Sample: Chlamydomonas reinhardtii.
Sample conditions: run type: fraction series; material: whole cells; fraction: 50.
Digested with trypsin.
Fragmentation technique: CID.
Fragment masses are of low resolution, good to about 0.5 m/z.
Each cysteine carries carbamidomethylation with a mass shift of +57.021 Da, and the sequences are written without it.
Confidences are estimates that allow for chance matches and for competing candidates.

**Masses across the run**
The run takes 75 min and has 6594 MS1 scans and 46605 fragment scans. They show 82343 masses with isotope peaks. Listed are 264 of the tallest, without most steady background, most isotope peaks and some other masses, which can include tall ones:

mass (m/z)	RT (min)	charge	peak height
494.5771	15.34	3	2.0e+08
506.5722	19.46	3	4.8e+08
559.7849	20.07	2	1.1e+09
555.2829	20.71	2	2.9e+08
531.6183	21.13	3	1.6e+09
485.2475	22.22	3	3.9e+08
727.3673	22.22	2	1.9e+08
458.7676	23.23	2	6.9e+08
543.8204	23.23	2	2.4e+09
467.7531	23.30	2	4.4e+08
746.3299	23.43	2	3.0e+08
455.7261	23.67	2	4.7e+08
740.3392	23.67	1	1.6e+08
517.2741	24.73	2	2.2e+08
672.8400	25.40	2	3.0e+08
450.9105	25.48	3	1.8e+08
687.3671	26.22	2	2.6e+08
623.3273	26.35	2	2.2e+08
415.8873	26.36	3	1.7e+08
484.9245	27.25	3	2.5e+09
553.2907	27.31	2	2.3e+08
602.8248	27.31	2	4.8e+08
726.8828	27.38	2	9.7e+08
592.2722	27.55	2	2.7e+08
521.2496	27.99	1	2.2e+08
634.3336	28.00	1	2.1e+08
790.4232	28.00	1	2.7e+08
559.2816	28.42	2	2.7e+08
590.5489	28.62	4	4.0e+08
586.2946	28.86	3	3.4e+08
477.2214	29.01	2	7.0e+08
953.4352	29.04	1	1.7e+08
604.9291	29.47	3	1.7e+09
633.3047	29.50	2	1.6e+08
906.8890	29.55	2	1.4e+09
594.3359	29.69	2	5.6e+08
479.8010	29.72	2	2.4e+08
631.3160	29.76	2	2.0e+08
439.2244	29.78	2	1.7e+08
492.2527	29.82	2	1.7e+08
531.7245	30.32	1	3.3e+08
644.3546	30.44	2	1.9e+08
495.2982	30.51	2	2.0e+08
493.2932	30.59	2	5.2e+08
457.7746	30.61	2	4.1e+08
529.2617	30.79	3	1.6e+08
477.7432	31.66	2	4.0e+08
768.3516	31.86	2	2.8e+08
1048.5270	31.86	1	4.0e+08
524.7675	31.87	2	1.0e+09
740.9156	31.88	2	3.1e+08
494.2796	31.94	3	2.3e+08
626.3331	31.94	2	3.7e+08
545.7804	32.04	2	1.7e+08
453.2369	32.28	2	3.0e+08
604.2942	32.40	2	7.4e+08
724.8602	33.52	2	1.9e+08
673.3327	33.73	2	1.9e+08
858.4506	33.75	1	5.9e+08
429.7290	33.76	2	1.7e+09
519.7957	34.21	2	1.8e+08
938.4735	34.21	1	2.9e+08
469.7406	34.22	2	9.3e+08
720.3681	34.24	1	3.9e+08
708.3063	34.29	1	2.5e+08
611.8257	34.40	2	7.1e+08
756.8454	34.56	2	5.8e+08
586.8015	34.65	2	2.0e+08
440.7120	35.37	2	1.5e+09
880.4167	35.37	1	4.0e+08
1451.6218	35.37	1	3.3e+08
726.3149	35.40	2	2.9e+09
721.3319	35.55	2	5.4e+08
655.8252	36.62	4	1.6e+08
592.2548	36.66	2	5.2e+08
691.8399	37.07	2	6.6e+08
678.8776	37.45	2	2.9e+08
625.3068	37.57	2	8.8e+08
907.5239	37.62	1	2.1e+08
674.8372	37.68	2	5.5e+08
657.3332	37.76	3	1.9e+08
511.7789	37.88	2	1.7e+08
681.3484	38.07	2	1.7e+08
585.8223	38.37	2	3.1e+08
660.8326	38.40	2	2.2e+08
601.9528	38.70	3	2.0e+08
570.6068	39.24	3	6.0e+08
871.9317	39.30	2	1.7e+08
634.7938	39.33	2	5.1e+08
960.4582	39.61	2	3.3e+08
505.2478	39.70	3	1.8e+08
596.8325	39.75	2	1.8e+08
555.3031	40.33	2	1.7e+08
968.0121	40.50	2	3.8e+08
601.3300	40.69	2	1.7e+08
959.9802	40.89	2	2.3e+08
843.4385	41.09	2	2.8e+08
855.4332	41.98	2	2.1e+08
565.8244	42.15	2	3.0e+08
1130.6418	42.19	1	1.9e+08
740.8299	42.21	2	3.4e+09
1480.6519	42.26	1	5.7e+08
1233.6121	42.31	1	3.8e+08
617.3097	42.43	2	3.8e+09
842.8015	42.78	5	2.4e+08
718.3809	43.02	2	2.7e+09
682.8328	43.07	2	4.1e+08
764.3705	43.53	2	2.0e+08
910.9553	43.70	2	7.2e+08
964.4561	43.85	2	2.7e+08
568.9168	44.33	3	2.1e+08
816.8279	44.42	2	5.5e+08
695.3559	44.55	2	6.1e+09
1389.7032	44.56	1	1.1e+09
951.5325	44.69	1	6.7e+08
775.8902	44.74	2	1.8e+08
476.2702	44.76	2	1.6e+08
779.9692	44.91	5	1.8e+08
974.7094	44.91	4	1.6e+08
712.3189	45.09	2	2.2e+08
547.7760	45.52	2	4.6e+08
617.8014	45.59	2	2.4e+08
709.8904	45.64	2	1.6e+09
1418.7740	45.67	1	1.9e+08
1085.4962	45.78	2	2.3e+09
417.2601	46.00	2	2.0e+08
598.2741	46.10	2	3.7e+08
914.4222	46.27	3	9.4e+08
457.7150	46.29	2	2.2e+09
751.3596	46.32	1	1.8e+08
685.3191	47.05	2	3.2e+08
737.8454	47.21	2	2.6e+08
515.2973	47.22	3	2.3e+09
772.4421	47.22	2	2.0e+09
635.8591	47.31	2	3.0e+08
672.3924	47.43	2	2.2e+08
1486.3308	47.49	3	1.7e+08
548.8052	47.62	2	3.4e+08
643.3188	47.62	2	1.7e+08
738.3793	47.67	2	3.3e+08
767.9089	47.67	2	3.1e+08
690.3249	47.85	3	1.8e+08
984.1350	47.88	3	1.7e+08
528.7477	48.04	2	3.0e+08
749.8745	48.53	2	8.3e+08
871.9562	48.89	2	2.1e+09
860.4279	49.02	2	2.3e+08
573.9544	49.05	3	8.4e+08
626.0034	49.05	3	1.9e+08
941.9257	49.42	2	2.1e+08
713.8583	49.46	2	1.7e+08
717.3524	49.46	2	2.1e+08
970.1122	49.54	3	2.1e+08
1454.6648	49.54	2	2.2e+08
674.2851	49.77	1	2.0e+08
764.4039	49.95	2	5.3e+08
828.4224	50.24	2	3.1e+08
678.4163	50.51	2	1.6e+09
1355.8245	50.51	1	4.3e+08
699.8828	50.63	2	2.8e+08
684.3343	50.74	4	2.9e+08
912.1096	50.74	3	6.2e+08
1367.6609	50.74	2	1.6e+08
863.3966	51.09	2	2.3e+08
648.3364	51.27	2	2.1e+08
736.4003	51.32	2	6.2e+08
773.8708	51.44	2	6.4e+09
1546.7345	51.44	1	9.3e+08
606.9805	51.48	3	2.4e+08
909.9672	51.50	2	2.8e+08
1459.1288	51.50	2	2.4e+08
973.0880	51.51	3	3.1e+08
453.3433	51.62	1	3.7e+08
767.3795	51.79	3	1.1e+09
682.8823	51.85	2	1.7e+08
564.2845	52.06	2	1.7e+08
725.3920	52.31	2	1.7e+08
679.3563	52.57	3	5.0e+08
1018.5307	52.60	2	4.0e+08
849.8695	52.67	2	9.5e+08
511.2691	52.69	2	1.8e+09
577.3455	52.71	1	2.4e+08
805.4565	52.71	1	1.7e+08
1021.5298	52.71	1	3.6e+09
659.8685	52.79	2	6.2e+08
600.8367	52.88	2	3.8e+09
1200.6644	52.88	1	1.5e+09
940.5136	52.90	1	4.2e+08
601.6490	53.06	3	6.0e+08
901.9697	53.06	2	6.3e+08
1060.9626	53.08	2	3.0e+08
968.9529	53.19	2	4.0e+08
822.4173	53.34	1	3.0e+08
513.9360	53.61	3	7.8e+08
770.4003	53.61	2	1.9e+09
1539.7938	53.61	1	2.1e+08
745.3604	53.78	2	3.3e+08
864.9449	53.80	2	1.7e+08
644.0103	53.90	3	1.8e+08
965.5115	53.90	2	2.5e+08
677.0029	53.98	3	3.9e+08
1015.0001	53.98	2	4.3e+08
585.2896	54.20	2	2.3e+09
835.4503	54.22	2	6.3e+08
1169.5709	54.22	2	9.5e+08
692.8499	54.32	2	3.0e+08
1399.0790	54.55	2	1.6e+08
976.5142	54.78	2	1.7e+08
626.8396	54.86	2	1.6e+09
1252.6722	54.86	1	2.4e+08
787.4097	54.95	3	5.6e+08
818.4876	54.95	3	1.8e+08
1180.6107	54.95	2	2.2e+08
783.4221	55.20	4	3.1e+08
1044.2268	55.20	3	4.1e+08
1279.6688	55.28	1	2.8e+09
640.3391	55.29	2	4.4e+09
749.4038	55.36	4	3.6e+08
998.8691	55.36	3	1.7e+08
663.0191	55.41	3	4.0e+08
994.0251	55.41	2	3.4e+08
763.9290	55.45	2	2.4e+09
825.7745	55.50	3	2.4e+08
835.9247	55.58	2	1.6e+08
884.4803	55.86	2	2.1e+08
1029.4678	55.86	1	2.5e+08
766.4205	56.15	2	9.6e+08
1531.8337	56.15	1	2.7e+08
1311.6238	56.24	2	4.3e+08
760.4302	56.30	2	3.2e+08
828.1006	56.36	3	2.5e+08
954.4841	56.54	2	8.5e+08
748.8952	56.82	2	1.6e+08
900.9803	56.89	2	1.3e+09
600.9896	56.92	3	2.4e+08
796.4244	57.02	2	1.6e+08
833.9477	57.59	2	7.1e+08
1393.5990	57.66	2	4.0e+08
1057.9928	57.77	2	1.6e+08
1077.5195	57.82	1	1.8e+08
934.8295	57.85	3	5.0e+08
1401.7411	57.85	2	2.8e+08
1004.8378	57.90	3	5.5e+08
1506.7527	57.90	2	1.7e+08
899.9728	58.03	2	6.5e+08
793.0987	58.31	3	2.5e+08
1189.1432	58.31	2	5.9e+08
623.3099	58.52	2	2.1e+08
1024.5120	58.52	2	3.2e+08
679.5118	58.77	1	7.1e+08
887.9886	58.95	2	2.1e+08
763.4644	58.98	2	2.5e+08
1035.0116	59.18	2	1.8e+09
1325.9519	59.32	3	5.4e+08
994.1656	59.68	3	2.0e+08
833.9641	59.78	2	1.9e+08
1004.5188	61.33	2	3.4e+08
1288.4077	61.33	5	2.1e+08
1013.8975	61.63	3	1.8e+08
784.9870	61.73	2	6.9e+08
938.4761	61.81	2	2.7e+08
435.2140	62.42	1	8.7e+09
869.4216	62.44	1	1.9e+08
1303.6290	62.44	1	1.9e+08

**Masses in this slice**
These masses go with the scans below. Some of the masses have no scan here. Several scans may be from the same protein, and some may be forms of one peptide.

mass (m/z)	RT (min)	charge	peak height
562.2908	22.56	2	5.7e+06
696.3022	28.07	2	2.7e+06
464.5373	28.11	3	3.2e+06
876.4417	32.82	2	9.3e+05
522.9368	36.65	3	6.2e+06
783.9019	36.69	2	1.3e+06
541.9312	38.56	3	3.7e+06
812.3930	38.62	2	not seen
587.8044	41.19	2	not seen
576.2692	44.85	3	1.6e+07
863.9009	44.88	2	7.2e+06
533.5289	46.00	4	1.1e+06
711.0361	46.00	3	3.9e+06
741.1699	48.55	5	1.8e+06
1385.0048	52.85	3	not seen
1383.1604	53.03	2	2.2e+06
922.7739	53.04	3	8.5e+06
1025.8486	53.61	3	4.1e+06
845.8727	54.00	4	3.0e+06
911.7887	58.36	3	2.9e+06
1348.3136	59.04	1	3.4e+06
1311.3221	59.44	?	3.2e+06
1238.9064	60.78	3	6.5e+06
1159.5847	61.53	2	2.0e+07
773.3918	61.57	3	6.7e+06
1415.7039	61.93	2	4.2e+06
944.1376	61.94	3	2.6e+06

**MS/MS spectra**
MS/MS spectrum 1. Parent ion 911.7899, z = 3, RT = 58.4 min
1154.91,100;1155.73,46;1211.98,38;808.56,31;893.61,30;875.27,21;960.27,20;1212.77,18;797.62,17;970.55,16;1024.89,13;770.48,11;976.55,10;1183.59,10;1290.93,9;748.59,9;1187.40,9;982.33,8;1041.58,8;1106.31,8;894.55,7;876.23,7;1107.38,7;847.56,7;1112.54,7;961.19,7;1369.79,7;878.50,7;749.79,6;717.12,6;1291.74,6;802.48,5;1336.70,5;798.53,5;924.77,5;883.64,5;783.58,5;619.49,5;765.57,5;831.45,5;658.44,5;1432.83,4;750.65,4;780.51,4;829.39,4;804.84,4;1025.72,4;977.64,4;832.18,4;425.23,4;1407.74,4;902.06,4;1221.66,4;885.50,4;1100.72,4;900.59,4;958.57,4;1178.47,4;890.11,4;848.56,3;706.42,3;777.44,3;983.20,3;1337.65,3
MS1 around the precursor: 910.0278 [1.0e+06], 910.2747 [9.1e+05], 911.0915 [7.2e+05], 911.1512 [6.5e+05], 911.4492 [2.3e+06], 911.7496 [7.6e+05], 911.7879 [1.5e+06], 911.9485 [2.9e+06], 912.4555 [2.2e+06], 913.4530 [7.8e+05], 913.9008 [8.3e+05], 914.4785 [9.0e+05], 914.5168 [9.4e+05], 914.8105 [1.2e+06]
Explained peaks:
y5 658.44
y7 900.59
y9 1100.72
y14++ 831.45
y15++ 875.27
y16++ 924.77
y17++ 960.27
y18++ 1024.89
y19++ 1106.31
y20++ 1154.91
y21++ 1211.98
b3 425.23
b7 885.50
y6-NH3 or y20+++ 770.48
First choice: YFNPYEAVSYGLIDTVLEPKEER via the M+1 peak
Certainty: high, 99%
Source protein: ATP-dependent Clp protease proteolytic subunit (CHLRE_03g204350v5, A8IXD6)

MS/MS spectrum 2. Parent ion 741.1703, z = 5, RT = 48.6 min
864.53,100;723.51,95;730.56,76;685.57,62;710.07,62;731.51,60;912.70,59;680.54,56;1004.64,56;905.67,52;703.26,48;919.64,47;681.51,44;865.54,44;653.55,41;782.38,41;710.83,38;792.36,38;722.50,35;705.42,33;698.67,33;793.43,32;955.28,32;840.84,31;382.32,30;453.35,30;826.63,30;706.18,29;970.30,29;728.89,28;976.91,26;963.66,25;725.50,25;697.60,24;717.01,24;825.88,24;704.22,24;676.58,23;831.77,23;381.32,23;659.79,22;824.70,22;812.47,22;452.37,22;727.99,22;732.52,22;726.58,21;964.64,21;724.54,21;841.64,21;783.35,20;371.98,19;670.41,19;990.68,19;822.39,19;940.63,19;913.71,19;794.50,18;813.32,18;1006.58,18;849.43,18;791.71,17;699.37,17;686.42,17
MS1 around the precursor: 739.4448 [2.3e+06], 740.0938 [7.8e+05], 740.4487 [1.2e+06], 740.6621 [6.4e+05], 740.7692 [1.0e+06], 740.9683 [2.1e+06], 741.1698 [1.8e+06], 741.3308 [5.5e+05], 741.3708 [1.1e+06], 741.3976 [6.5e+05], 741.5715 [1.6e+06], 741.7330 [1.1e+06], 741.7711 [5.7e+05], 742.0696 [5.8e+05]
Explained peaks: no assignments
First choice: unidentified

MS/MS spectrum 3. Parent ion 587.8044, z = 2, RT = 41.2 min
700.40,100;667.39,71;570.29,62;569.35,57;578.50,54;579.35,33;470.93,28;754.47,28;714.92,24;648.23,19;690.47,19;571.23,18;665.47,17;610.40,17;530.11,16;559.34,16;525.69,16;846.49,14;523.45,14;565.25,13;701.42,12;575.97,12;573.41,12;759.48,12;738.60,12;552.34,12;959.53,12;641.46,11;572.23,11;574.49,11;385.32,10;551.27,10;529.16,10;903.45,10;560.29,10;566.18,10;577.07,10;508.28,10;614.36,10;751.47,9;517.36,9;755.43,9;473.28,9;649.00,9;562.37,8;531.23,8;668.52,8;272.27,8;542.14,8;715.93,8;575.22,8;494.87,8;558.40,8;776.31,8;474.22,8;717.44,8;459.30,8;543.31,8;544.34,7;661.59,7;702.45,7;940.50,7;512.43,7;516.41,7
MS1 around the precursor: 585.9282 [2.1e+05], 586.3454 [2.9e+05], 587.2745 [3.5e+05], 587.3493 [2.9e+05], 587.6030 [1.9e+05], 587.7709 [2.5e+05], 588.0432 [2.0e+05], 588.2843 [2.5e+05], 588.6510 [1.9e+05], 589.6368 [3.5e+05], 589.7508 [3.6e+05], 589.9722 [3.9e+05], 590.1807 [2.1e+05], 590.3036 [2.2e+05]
Explained peaks:
y2 272.27
y3 385.32
y6 610.40
y7 667.39
y8 754.47
y9 940.50
y9++ 470.93
b4 508.28
b5 565.25
b9 903.45
p-H2O++ 578.50
y7 isotope 668.52
y8 isotope 755.43
First choice: YAWSGPGAIPR
Certainty: high, 99%
Source protein: Myb-like domain-containing protein (CHLRE_03g144907v5, A0A2K3DV79)

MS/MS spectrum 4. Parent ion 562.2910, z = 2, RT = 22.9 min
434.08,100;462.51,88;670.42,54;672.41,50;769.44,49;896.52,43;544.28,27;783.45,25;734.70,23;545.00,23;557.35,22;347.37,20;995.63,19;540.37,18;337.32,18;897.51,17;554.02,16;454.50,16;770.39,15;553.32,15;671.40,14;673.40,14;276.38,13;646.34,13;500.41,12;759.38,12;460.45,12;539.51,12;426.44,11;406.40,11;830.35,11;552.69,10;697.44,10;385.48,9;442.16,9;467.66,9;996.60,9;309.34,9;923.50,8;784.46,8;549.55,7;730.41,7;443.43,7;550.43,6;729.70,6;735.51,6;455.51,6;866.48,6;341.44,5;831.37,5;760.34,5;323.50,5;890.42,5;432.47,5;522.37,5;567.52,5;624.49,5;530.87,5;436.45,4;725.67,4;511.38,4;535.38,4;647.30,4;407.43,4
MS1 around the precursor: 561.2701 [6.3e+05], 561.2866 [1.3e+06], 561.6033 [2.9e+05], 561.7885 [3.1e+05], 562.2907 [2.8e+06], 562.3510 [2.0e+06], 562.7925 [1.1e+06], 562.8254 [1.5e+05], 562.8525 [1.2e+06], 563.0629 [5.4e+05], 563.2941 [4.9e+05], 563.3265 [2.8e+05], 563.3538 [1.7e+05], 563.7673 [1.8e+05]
Explained peaks:
y2 276.38
y3 347.37
y4 460.45
y6 672.41
y7 769.44
y7++ 385.48
y8 866.48
y8++ 434.08
y9 923.50
y9++ 462.51
b6 549.55
y4-NH3 443.43
y5-H2O 557.35
b4-H2O 337.32
b7-H2O 646.34
b8-H2O 759.38
b9-H2O 830.35
p-H2O++ 553.32
b7-H2O isotope 647.30
y6 isotope 673.40
b8-H2O isotope 760.34
y7 isotope 770.39
b9-H2O isotope 831.37
First choice: EAGPPPDLATR
Certainty: high, 99%
Source protein: ATP-dependent Clp protease proteolytic subunit (CHLRE_03g204350v5, A8IXD6)

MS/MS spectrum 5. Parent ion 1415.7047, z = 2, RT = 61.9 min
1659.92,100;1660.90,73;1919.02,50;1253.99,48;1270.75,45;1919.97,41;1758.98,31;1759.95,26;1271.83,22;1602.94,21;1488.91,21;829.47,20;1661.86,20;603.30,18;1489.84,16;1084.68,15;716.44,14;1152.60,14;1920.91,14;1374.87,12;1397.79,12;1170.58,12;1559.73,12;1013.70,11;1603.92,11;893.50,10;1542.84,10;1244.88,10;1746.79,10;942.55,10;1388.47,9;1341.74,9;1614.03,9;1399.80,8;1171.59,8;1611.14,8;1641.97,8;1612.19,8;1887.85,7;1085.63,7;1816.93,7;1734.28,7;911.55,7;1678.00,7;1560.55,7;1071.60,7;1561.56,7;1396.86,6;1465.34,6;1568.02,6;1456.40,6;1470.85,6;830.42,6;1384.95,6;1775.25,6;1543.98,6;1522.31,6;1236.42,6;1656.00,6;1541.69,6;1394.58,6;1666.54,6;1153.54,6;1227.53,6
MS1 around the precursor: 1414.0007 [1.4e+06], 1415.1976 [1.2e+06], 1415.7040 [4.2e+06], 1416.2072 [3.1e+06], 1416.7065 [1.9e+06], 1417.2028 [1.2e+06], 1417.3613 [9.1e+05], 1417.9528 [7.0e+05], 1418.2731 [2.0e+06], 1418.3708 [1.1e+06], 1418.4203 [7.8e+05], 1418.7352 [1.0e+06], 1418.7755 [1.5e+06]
Explained peaks:
y7 603.30
y8 716.44
y9 829.47
y10 942.55
y11 1013.70
y12 1084.68
y14 1270.75
y16 1488.91
y17 1602.94
y18 1659.92
y19 1758.98
y20 1919.02
y25++ 1253.99
b7 911.55
b8 1071.60
b9 1170.58
b10 1227.53
b11 1341.74
b13 1559.73
b16 1816.93
b17 1887.85
y15-H2O 1399.80
y16-H2O 1470.85
y18-H2O 1641.97
y25-H2O++ 1244.88
b7-H2O 893.50
b9-H2O 1152.60
b12-H2O 1394.58
b13-H2O 1541.69
y9 isotope 830.42
y12 isotope 1085.63
b9 isotope 1171.59
y14 isotope 1271.83
y16 isotope 1489.84
b13 isotope 1560.55
y17 isotope 1603.92
y18 isotope 1660.90
y19 isotope 1759.95
y20 isotope 1919.97
First choice: YCPIYTLCVGNAFGEAALLLSAGSPGK via the M+1 peak
Certainty: high, 99%
Source protein: ATP-dependent Clp protease proteolytic subunit (CHLRE_03g204350v5, A8IXD6)

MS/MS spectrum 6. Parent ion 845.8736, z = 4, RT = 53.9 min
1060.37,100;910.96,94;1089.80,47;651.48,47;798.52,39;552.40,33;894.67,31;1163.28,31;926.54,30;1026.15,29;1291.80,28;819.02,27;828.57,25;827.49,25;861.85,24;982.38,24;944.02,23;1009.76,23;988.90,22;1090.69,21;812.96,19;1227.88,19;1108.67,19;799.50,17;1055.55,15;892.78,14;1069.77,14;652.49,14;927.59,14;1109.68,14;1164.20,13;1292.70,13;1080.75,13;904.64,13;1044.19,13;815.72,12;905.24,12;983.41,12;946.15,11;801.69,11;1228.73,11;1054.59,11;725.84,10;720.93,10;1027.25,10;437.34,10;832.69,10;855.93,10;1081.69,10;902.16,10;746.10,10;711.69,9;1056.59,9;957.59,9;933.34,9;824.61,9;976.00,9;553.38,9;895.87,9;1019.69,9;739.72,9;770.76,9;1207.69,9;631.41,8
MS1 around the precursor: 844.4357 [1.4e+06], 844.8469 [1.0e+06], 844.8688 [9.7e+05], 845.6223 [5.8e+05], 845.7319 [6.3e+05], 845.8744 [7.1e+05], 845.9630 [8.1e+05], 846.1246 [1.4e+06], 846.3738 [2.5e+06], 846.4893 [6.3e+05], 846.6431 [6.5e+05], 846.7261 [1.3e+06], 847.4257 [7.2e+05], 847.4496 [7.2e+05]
Explained peaks:
y3 437.34
y4 552.40
y5 651.48
y6 798.52
y7 926.54
y8 1055.55
y13++ 824.61
b19++ 1009.76
b20++ 1089.80
b21++ 1163.28
b22++ 1227.88
b23++ 1291.80
b7-H2O 827.49
b9-NH3 1054.59
b20-H2O++ 1080.75
y4 isotope 553.38
y5 isotope 652.49
y6 isotope 799.50
y7 isotope 927.59
y8 isotope 1056.59
First choice: AMTIQYHPEASPGPHDADVCFEQFVDMMR via the M+1 peak
Certainty: high, 98%
Source protein: Carbamoyl phosphate synthase arginine-specific small chain (CHLRE_06g308500v5, A8IMN5)

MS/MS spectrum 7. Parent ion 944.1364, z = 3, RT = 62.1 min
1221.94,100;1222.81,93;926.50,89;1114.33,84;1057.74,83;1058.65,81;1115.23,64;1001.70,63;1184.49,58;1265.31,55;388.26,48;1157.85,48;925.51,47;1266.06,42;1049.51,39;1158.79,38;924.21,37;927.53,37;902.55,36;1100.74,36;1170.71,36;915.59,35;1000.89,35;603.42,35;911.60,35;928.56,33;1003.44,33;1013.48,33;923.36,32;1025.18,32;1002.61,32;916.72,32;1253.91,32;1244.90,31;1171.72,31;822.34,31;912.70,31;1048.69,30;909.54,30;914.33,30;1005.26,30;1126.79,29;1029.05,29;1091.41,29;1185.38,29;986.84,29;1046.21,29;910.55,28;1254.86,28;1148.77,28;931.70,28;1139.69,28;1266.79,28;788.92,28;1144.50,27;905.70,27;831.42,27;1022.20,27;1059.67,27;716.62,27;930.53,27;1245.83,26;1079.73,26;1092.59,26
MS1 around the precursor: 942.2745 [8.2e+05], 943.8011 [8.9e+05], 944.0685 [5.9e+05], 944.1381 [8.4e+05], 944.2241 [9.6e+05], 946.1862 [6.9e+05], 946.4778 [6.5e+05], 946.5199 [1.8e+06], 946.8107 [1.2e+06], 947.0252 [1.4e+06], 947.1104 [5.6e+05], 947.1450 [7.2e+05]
Explained peaks:
y4 388.26
y7 603.42
y8 716.62
y11 1013.48
y25++ 1253.91
b7 911.60
b9 1170.71
b19++ 1057.74
b20++ 1114.33
b21++ 1157.85
b23++ 1221.94
b24++ 1265.31
y23-H2O++ 1139.69
y23++ or b21-H2O++ 1148.77
b9 isotope 1171.72
First choice: YCPIYTLCVGNAFGEAALLLSAGSPGK via the M+1 peak
Certainty: fairly high, 85%
Source protein: ATP-dependent Clp protease proteolytic subunit (CHLRE_03g204350v5, A8IXD6)

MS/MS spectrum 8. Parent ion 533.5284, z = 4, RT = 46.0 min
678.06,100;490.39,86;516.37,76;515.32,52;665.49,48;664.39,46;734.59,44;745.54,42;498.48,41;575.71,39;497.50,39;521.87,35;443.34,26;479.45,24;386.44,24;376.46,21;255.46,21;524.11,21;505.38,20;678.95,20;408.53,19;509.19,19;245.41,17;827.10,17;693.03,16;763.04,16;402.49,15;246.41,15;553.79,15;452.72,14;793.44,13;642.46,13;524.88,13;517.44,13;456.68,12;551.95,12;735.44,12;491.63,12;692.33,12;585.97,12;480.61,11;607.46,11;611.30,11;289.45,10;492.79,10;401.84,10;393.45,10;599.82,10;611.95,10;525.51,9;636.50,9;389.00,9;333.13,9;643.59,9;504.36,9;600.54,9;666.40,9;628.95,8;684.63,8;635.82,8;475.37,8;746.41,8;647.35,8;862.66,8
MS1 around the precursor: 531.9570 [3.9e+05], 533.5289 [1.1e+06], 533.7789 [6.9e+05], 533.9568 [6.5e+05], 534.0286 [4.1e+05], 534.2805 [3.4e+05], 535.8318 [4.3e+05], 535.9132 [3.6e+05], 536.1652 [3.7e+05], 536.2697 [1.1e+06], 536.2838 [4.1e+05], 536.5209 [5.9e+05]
Explained peaks:
y4 408.53
y5 479.45
y6 607.46
y7 664.39
y13++ 665.49
y14++ 745.54
y14+++ 497.50
b6 642.46
b7++ 401.84
b12++ 678.06
b13++ 734.59
b13+++ 490.39
b14++ 763.04
b15++ 827.10
b16++ 862.66
b16+++ 575.71
y7-NH3 647.35
First choice: KPVFGICMGHQVLGQAFGGK
Certainty: high, 99%
Source protein: Carbamoyl phosphate synthase arginine-specific small chain (CHLRE_06g308500v5, A8IMN5)

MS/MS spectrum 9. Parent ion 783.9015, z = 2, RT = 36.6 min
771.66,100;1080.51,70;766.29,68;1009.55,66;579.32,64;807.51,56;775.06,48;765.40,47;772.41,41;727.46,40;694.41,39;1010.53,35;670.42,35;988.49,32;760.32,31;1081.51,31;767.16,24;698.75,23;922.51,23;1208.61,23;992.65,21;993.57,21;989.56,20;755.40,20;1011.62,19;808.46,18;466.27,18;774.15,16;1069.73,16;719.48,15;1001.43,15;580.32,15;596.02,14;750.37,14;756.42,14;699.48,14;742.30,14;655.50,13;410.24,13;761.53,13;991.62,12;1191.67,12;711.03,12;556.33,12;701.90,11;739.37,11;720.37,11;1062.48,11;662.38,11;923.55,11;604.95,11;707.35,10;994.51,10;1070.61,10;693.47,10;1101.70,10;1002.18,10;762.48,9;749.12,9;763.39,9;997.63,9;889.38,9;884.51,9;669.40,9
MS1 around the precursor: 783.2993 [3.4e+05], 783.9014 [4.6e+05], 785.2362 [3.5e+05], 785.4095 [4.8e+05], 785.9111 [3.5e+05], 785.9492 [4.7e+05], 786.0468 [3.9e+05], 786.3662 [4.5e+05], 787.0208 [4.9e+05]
Explained peaks:
y3 466.27
y4 579.32
y5 694.41
y6 807.51
y7 922.51
y8 1009.55
y9 1080.51
y10 1208.61
y10++ 604.95
y11++ 670.42
y13++ 727.46
b8 760.32
b10 988.49
b8-H2O 742.30
p-H2O++ 775.06
y4 isotope 580.32
y6 isotope 808.46
y7 isotope 923.55
b10 isotope 989.56
y8 isotope 1010.53
y9 isotope 1081.51
First choice: LGGMQASDIDIYRK
Certainty: high, 99%
Source protein: ATP-dependent Clp protease proteolytic subunit (CHLRE_03g204350v5, A8IXD6)

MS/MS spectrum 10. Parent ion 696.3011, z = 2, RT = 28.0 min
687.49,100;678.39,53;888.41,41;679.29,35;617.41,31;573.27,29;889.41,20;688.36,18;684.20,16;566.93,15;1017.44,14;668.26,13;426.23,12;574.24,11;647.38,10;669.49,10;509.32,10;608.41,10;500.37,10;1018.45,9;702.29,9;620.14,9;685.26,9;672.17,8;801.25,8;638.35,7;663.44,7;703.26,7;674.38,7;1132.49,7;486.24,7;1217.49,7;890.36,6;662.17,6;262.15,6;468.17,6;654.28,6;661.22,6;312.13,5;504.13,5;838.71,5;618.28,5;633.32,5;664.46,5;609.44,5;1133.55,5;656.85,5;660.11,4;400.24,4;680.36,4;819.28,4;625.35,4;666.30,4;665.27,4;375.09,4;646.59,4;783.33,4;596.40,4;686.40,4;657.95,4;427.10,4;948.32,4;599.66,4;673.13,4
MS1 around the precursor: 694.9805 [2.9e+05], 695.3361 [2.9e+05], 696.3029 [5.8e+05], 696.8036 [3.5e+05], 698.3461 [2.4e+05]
Explained peaks:
y2 312.13
y3 426.23
y4 573.27
y5 702.29
y6 888.41
y7 1017.44
y7++ 509.32
y8 1132.49
y8++ 566.93
y9++ 617.41
y10++ 668.26
b4 375.09
b5 504.13
b7 819.28
b10 1217.49
y7-H2O++ 500.37
y9-H2O++ 608.41
b5-H2O 486.24
b6-H2O 672.17
b7-H2O 801.25
b8-H2O 948.32
p-H2O++ 687.49
y3 isotope 427.10
y4 isotope 574.24
b6-H2O isotope 673.13
y6 isotope 889.41
y7 isotope 1018.45
y8 isotope 1133.55
First choice: GTTDEWEFNHR
Certainty: high, 99%
Source protein: Carbamoyl phosphate synthase arginine-specific small chain (CHLRE_06g308500v5, A8IMN5)

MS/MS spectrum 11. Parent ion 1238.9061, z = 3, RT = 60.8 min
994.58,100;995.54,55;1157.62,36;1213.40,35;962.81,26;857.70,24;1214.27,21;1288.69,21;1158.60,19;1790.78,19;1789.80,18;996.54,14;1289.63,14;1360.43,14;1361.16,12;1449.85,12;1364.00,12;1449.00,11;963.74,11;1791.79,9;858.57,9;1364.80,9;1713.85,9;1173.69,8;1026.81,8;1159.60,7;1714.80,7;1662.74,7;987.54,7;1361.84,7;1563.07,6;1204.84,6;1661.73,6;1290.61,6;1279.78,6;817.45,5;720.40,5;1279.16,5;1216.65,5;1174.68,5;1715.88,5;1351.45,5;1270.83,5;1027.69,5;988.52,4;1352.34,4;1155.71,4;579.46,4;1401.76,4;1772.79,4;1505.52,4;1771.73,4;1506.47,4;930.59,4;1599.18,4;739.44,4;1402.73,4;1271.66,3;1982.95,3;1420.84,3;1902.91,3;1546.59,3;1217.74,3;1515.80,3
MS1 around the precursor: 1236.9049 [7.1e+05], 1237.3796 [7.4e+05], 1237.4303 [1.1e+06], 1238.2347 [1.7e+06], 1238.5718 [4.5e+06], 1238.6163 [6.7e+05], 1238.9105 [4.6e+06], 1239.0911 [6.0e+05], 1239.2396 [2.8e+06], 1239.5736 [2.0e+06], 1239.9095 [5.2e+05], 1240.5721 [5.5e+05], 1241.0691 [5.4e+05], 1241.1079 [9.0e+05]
Explained peaks:
y5 739.44
y8 994.58
y9 1157.62
y9++ 579.46
y11 1401.76
y16++ 962.81
y22++ 1364.00
y23++ 1420.84
y24++ 1449.00
b8 817.45
b10 987.54
b11 1173.69
b15 1661.73
b16 1789.80
b23++ 1279.16
b11-H2O 1155.71
b18-NH3 1982.95
y20++ or b22++ 1213.40
y10 or b12 1288.69
b10 isotope 988.52
y8 isotope 995.54
y9 isotope 1158.60
b11 isotope 1174.68
y11 isotope 1402.73
b15 isotope 1662.74
b16 isotope 1790.78
First choice: MGSEIADLGLWDDEEQPLPTN(deam)IMYPGTSQYWR via the M+1 peak
Certainty: medium, 65%
Close rivals: MGSEIADLGLWDDEEQPLPTNIMYPGTSQYWR via the M+2 peak, very low, 15%; MGSEIADLGLWDDEEQ(deam)PLPTNIMYPGTSQYWR via the M+1 peak, very low, 10%
The extra dalton could be deamidation or an isotope peak.
Source protein: ATP-dependent Clp protease proteolytic subunit (CHLRE_03g204350v5, A8IXD6)

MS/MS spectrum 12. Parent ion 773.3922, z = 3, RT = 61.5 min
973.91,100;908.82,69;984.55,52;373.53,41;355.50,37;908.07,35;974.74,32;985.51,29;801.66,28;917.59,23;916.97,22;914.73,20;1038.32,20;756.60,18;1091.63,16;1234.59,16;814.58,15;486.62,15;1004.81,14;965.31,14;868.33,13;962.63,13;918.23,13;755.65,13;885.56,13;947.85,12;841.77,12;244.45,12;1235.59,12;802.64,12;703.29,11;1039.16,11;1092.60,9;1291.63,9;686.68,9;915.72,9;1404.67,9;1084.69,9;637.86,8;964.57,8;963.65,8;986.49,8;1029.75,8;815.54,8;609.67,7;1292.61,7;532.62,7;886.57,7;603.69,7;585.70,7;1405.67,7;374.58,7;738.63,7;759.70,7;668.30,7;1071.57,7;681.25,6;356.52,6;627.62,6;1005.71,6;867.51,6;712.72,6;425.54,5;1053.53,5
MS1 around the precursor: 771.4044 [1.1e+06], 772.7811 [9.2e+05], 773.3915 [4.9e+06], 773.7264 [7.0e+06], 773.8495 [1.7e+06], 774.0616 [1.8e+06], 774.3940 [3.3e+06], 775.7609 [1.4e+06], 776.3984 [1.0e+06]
Explained peaks:
y2 244.45
y3 373.53
y4 486.62
y5 585.70
y6 686.68
y7 801.66
y8 914.73
y10 1084.69
y17++ 947.85
y18++ 1004.81
b3 425.54
b6 814.58
b7 885.56
b8 984.55
b9 1071.57
b10 1234.59
b11 1291.63
b12 1404.67
b12++ 703.29
b13++ 759.70
b16++ 916.97
b17++ 973.91
b18++ 1038.32
b9-H2O 1053.53
b16-H2O++ 908.07
b17-H2O++ 964.57
y3 isotope 374.58
y7 isotope 802.64
b6 isotope 815.54
b7 isotope 886.57
y8 isotope 915.72
b8 isotope 985.51
b10 isotope 1235.59
b11 isotope 1292.61
b12 isotope 1405.67
First choice: YFNPYEAVSYGLIDTVLEPK
Certainty: high, 99%
Source protein: ATP-dependent Clp protease proteolytic subunit (CHLRE_03g204350v5, A8IXD6)

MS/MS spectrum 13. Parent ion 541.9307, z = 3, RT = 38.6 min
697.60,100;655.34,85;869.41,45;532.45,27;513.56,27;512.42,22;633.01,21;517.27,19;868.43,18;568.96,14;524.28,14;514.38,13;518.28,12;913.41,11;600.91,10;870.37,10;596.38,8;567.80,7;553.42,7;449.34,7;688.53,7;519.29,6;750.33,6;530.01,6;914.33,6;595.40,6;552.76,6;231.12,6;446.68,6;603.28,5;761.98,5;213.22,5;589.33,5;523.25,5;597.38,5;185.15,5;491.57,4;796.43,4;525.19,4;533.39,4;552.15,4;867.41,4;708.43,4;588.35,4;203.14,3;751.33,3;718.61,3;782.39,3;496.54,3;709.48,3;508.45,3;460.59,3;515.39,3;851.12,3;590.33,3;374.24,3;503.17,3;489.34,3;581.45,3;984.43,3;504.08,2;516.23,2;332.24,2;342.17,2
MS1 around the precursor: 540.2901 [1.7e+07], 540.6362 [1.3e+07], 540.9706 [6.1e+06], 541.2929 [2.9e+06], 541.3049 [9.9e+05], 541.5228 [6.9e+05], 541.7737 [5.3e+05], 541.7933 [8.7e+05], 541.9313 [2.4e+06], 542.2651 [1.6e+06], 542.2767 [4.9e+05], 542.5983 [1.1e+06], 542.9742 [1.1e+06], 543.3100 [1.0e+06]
Explained peaks:
y8++ 512.42
y9++ 568.96
y10++ 633.01
y11++ 697.60
y12++ 761.98
b2 231.12
a2 203.14
a3 332.24
First choice: TEEQIMTDFTRPR
Certainty: high, 99%
Source protein: ATP-dependent Clp protease proteolytic subunit (CHLRE_03g204350v5, A8IXD6)

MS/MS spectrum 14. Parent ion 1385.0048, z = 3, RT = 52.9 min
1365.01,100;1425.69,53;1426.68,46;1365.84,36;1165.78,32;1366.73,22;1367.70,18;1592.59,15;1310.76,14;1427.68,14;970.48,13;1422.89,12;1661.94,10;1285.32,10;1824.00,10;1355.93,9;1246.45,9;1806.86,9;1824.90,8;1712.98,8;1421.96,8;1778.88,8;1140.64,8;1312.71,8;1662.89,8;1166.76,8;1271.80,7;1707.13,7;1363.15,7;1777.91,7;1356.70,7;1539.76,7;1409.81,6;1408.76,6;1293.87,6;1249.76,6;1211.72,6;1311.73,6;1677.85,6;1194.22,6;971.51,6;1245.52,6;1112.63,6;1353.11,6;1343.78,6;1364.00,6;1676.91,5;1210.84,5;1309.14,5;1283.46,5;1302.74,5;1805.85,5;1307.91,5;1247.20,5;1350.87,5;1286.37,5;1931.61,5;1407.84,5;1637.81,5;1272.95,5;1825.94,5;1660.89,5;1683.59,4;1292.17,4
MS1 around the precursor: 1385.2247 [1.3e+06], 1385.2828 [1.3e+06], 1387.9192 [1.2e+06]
Explained peaks:
y9 970.48
y12 1312.71
y14 1539.76
y15 1676.91
y16 1777.91
y22++ 1165.78
y26++ 1365.01
y31++ 1637.81
b10 1140.64
b11 1211.72
b12 1310.76
b13 1425.69
b17 1824.00
b30++ 1592.59
b13-H2O 1407.84
a10 1112.63
y26-H2O++ or b26-NH3++ 1355.93
y9 isotope 971.51
b12 isotope 1311.73
y15 isotope 1677.85
y16 isotope 1778.88
b17 isotope 1824.90
First choice: VEISAQNHNFAVDPSTLPAGVEVTHINLNDGTCAGMVFK
Certainty: fairly high, 90%
Source protein: Carbamoyl phosphate synthase arginine-specific small chain (CHLRE_06g308500v5, A8IMN5)

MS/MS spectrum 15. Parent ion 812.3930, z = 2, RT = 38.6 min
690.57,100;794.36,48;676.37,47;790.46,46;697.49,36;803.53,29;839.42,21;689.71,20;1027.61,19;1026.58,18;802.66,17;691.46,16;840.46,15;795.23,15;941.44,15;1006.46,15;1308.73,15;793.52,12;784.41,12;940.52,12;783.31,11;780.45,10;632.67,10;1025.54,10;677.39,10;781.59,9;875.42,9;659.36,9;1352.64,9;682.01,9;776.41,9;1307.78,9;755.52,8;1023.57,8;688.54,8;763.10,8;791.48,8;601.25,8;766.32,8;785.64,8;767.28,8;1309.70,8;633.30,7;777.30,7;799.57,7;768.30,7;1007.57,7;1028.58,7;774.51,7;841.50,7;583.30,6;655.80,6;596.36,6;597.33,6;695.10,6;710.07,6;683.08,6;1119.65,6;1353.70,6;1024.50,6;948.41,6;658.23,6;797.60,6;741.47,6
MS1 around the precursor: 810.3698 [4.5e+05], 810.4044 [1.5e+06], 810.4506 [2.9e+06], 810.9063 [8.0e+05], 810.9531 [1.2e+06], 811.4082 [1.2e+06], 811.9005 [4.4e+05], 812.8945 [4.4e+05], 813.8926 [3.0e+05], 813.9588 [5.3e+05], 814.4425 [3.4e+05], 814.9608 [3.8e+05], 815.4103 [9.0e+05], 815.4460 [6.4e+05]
Explained peaks:
y5 676.37
y8 1023.57
y11++ 697.49
b5 601.25
b8 948.41
b11 1352.64
y5-NH3 659.36
y6-NH3 774.51
y7-NH3 875.42
y8-NH3 1006.46
y9-NH3 1119.65
b5-H2O 583.30
p-H2O++ 803.53
y5 isotope 677.39
y8-NH3 isotope 1007.57
y8 isotope 1024.50
b11 isotope 1353.70
First choice: TEEQIMTDFTRPR
Certainty: high, 99%
Source protein: ATP-dependent Clp protease proteolytic subunit (CHLRE_03g204350v5, A8IXD6)

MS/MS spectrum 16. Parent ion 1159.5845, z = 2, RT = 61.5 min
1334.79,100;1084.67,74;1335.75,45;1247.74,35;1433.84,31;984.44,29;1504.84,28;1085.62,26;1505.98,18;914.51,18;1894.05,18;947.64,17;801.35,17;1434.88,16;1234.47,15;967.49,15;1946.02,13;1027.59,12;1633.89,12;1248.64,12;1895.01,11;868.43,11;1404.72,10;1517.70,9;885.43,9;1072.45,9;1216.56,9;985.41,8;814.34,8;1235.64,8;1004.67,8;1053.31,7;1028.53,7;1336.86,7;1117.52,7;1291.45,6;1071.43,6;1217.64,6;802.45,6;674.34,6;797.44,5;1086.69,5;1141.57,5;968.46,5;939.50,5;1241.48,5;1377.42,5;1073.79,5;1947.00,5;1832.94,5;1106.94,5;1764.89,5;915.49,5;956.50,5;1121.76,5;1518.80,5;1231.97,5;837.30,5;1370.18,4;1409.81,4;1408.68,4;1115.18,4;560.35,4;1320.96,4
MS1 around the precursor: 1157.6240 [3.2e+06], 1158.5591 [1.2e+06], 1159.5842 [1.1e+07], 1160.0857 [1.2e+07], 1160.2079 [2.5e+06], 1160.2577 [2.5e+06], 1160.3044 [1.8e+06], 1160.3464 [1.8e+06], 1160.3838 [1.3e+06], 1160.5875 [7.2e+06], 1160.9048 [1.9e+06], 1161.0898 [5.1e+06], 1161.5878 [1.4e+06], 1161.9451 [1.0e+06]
Same neutral mass as scan 12, in a different charge state and at about the same time. Shared peaks include that scan's b10, b11, b12, y7, y8, y10, y17++ and y18++.
Explained peaks:
y7 801.35
y8 914.51
y9 1027.59
y10 1084.67
y11 1247.74
y12 1334.79
y13 1433.84
y14 1504.84
y15 1633.89
y17 1894.05
y17++ 947.64
y18++ 1004.67
b6 814.34
b7 885.43
b8 984.44
b9 1071.43
b10 1234.47
b11 1291.45
b12 1404.72
b13 1517.70
b16 1832.94
b17 1946.02
b6-NH3 797.44
b7-NH3 868.43
b8-NH3 967.49
b10-H2O 1216.56
a8 956.50
y7 isotope 802.45
y8 isotope 915.49
b8-NH3 isotope 968.46
b8 isotope 985.41
y9 isotope 1028.53
y10 isotope 1085.62
b10 isotope 1235.64
y11 isotope 1248.64
y12 isotope 1335.75
y13 isotope 1434.88
y14 isotope 1505.98
b13 isotope 1518.80
y17 isotope 1895.01
b17 isotope 1947.00
First choice: YFNPYEAVSYGLIDTVLEPK
Certainty: high, 99%
Source protein: ATP-dependent Clp protease proteolytic subunit (CHLRE_03g204350v5, A8IXD6)

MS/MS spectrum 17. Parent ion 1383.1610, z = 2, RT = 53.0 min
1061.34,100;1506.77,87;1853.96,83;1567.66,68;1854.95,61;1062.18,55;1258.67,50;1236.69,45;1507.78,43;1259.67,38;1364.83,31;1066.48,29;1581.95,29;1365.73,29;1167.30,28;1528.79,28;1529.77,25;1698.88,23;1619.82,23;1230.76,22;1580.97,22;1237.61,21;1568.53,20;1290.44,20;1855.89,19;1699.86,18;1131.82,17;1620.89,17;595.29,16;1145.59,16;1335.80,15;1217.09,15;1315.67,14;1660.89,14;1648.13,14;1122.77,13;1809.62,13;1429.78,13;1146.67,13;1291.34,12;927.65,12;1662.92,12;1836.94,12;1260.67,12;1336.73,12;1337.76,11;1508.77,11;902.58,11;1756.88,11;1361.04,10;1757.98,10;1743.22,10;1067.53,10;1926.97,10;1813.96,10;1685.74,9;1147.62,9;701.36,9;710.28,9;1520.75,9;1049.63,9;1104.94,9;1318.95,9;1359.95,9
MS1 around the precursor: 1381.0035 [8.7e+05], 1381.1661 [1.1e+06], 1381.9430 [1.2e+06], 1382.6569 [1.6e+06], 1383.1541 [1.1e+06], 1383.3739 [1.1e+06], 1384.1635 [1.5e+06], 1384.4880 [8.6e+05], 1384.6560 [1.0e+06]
Explained peaks:
y5 595.29
y6 710.28
y9 1066.48
y11 1236.69
y12 1335.80
y14 1506.77
y15 1619.82
y16 1756.88
y17 1853.96
y17++ 927.65
y20++ 1131.82
y21++ 1167.30
y23++ 1290.44
b10 1145.59
b11 1258.67
b12 1315.67
b13 1429.78
b14 1528.79
b16 1698.88
y17-NH3 1836.94
y9 isotope 1067.53
b10 isotope 1146.67
y11 isotope 1237.61
b11 isotope 1259.67
y12 isotope 1336.73
y14 isotope 1507.78
b14 isotope 1529.77
y15 isotope 1620.89
b16 isotope 1699.86
y16 isotope 1757.98
y17 isotope 1854.95
First choice: GQFVAFTCPHIGNVGINLEDMESTK via the M+1 peak
Certainty: fairly high, 90%
Source protein: Carbamoyl phosphate synthase arginine-specific small chain (CHLRE_06g308500v5, A8IMN5)

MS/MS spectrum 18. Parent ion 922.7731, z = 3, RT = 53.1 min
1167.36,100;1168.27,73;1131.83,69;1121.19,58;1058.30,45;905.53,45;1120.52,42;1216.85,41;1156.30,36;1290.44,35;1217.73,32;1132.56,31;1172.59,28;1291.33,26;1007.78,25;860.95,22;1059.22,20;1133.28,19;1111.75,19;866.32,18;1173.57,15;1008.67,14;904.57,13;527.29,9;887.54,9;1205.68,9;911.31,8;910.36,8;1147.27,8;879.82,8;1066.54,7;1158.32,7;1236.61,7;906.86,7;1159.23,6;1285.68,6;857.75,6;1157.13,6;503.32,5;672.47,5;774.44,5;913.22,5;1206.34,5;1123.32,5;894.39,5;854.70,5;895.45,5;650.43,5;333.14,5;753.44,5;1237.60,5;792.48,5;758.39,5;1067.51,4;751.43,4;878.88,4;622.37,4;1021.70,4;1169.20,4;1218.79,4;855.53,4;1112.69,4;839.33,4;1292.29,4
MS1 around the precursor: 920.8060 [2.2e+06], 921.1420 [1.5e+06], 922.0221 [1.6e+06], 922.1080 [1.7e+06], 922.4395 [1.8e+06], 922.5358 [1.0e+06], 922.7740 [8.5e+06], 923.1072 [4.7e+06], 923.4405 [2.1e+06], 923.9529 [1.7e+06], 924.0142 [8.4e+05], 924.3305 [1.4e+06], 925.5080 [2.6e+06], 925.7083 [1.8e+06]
Explained peaks:
y7 839.33
y9 1066.54
y11 1236.61
y16++ 878.88
y18++ 1007.78
y19++ 1058.30
y20++ 1131.83
y21++ 1167.36
y22++ 1216.85
y23++ 1290.44
b3 333.14
b5 503.32
b6 650.43
b7 751.43
b8 911.31
b17++ 906.86
b8-NH3 894.39
y9 isotope 1067.51
y11 isotope 1237.60
First choice: GQFVAFTCPHIGNVGINLEDMESTK via the M+2 peak
Certainty: low, 50%
Close rivals: GQFVAFTCPHIGNVGIN(deam)LEDMESTK via the M+1 peak, very low, 25%; GQFVAFTCPHIGN(deam)VGINLEDMESTK via the M+1 peak, very low, 25%
The extra dalton could be deamidation or an isotope peak.
Source protein: Carbamoyl phosphate synthase arginine-specific small chain (CHLRE_06g308500v5, A8IMN5)

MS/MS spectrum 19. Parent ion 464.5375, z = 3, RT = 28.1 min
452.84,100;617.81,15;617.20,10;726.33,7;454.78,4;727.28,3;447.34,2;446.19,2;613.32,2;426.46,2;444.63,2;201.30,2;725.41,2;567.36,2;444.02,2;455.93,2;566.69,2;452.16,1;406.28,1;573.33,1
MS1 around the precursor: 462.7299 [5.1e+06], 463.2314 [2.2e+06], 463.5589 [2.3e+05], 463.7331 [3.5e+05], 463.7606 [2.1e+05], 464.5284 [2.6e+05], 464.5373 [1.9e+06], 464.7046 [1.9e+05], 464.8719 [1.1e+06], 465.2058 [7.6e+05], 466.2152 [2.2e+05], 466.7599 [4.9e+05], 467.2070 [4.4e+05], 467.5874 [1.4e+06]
Explained peaks:
y3 426.46
y9++ 617.20
First choice: GTTDEWEFNHR
Certainty: fairly high, 90%
Source protein: Carbamoyl phosphate synthase arginine-specific small chain (CHLRE_06g308500v5, A8IMN5)

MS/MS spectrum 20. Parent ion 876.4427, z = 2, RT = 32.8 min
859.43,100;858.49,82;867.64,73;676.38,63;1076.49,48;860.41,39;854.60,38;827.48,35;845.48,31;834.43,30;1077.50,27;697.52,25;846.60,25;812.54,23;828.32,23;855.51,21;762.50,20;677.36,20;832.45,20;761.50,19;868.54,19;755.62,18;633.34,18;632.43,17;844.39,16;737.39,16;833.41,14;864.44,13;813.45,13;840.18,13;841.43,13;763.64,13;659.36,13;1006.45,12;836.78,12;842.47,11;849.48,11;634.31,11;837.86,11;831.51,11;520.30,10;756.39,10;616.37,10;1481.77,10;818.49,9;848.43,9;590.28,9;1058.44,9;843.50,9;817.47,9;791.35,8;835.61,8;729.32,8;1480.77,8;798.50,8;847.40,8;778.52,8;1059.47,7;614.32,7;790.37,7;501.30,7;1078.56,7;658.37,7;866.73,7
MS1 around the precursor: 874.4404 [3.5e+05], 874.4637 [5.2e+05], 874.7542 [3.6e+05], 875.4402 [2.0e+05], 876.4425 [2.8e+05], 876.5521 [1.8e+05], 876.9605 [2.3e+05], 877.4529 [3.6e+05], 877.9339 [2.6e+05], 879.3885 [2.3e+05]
Relative to scan 15, the neutral mass is about 128.10 Da heavier. The peaks in common include scan 15's y5 and y11++. Shifted by that mass: scan 15's b5 to 729.32 (b6 here), b8 to 1076.49 (b9 here), b11 to 1480.77 (b12 here).
Explained peaks:
y5 676.38
y6 791.35
y11++ 697.52
y13++ 812.54
b5 616.37
b6 729.32
b9 1076.49
b12 1480.77
y5-H2O 658.37
y5-NH3 659.36
y8-NH3 1006.45
b9-H2O 1058.44
p-H2O++ 867.64
y5 isotope 677.36
b9 isotope 1077.50
First choice: KTEEQIMTDFTRPR
Certainty: high, 99%
Source protein: ATP-dependent Clp protease proteolytic subunit (CHLRE_03g204350v5, A8IXD6)

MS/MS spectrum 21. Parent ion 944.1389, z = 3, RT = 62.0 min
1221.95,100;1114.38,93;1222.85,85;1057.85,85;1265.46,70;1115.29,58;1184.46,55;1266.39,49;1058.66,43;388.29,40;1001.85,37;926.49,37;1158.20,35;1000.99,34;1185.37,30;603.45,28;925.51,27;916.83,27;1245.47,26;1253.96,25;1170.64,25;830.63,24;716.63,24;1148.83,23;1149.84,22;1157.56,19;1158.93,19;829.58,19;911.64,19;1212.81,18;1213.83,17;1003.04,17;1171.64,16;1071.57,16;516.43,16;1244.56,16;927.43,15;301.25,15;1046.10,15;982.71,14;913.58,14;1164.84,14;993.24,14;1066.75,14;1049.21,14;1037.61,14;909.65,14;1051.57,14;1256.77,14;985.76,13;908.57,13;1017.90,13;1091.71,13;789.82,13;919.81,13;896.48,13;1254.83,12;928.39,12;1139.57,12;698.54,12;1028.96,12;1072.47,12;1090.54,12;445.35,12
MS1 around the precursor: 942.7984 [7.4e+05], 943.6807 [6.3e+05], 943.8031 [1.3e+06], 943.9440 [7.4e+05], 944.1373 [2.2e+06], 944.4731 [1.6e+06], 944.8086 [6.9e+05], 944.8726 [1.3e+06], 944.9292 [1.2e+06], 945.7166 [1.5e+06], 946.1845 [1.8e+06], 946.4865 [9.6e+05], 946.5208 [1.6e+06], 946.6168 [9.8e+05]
Explained peaks:
y3 301.25
y4 388.29
y5 445.35
y6 516.43
y7 603.45
y8 716.63
y9 829.58
y18++ 830.63
y25++ 1253.96
b7 911.64
b8 1071.57
b9 1170.64
b18++ 1000.99
b19++ 1057.85
b20++ 1114.38
b21++ 1157.56
b23++ 1221.95
b24++ 1265.46
y8-H2O 698.54
y12-H2O 1066.75
b22-H2O++ 1184.46
b23-H2O++ 1212.81
y23++ or b21-H2O++ 1148.83
b8 isotope 1072.47
b9 isotope 1171.64
First choice: YCPIYTLCVGNAFGEAALLLSAGSPGK via the M+1 peak
Certainty: high, 98%
Source protein: ATP-dependent Clp protease proteolytic subunit (CHLRE_03g204350v5, A8IXD6)

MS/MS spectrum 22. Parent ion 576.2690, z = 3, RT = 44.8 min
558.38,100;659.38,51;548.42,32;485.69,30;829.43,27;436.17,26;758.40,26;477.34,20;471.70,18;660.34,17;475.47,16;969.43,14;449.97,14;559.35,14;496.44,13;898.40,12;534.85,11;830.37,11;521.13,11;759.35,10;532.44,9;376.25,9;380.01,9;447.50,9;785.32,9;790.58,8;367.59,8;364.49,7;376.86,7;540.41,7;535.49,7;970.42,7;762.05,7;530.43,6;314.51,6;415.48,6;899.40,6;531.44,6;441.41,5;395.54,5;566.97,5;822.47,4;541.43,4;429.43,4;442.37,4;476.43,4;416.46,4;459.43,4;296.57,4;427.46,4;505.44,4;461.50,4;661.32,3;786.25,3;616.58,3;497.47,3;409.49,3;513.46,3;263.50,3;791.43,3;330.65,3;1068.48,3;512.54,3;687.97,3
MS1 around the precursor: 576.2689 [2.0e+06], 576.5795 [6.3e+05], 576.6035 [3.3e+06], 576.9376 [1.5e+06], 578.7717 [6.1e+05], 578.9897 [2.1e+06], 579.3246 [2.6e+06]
Explained peaks:
y5 659.38
y6 758.40
y6++ 380.01
y7 829.43
y7++ 415.48
y8++ 471.70
y13++ 762.05
y14++ 790.58
b7 785.32
b8 898.40
b8++ 449.97
b9 969.43
b9++ 485.69
b10 1068.48
b10++ 534.85
y5 isotope 660.34
y6 isotope 759.35
b7 isotope 786.25
y7 isotope 830.37
b8 isotope 899.40
b9 isotope 970.42
First choice: FGNEHEAIAVYSMMK
Certainty: high, 99%
Source protein: ATP-dependent Clp protease proteolytic subunit (CHLRE_03g204350v5, A8IXD6)

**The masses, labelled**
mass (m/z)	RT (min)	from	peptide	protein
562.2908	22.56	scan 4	EAGPPPDLATR	ATP-dependent Clp protease proteolytic subunit (A8IXD6)
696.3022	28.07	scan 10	GTTDEWEFNHR	Carbamoyl phosphate synthase arginine-specific small chain (A8IMN5)
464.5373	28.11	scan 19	GTTDEWEFNHR	Carbamoyl phosphate synthase arginine-specific small chain (A8IMN5)
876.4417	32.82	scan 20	KTEEQIMTDFTRPR	ATP-dependent Clp protease proteolytic subunit (A8IXD6)
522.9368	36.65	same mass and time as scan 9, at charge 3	LGGMQASDIDIYRK	ATP-dependent Clp protease proteolytic subunit (A8IXD6)
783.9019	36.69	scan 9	LGGMQASDIDIYRK	ATP-dependent Clp protease proteolytic subunit (A8IXD6)
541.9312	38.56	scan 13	TEEQIMTDFTRPR	ATP-dependent Clp protease proteolytic subunit (A8IXD6)
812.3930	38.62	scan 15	TEEQIMTDFTRPR	ATP-dependent Clp protease proteolytic subunit (A8IXD6)
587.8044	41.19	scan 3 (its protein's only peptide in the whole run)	YAWSGPGAIPR	Myb-like domain-containing protein (A0A2K3DV79) (rests on one peptide)
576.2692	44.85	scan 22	FGNEHEAIAVYSMMK	ATP-dependent Clp protease proteolytic subunit (A8IXD6)
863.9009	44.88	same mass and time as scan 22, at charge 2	FGNEHEAIAVYSMMK	ATP-dependent Clp protease proteolytic subunit (A8IXD6)
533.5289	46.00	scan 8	KPVFGICMGHQVLGQAFGGK	Carbamoyl phosphate synthase arginine-specific small chain (A8IMN5)
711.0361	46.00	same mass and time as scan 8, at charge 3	KPVFGICMGHQVLGQAFGGK	Carbamoyl phosphate synthase arginine-specific small chain (A8IMN5)
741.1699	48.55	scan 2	not assigned	-
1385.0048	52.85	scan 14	VEISAQNHNFAVDPSTLPAGVEVTHINLNDGTCAGMVFK	Carbamoyl phosphate synthase arginine-specific small chain (A8IMN5)
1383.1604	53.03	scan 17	GQFVAFTCPHIGNVGINLEDMESTK via the M+1 peak	Carbamoyl phosphate synthase arginine-specific small chain (A8IMN5)
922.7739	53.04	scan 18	GQFVAFTCPHIGNVGINLEDMESTK via the M+2 peak (uncertain)	Carbamoyl phosphate synthase arginine-specific small chain (A8IMN5)
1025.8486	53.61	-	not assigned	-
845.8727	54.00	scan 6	AMTIQYHPEASPGPHDADVCFEQFVDMMR via the M+1 peak	Carbamoyl phosphate synthase arginine-specific small chain (A8IMN5)
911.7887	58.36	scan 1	YFNPYEAVSYGLIDTVLEPKEER via the M+1 peak	ATP-dependent Clp protease proteolytic subunit (A8IXD6)
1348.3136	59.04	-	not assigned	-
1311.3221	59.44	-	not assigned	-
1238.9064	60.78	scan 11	MGSEIADLGLWDDEEQPLPTN(deam)IMYPGTSQYWR via the M+1 peak (uncertain)	ATP-dependent Clp protease proteolytic subunit (A8IXD6)
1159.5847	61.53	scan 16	YFNPYEAVSYGLIDTVLEPK	ATP-dependent Clp protease proteolytic subunit (A8IXD6)
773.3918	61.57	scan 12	YFNPYEAVSYGLIDTVLEPK	ATP-dependent Clp protease proteolytic subunit (A8IXD6)
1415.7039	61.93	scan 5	YCPIYTLCVGNAFGEAALLLSAGSPGK via the M+1 peak	ATP-dependent Clp protease proteolytic subunit (A8IXD6)
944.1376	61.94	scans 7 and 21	YCPIYTLCVGNAFGEAALLLSAGSPGK via the M+1 peak	ATP-dependent Clp protease proteolytic subunit (A8IXD6)

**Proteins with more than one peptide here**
- Scans 1, 4, 5, 7, 9, 11, 12, 13, 15, 16, 20, 21 and 22: 9 peptides of ATP-dependent Clp protease proteolytic subunit (CHLRE_03g204350v5, A8IXD6). These scans cover residues 38-48, 100-114, 119-145, 163-176, 195-231 and 240-271 of its 276 residues.
- Scans 6, 8, 10, 14, 17, 18 and 19: 5 peptides of Carbamoyl phosphate synthase arginine-specific small chain (CHLRE_06g308500v5, A8IMN5). These scans cover residues 128-152, 250-260, 340-359, 382-420 and 424-452 of its 461 residues.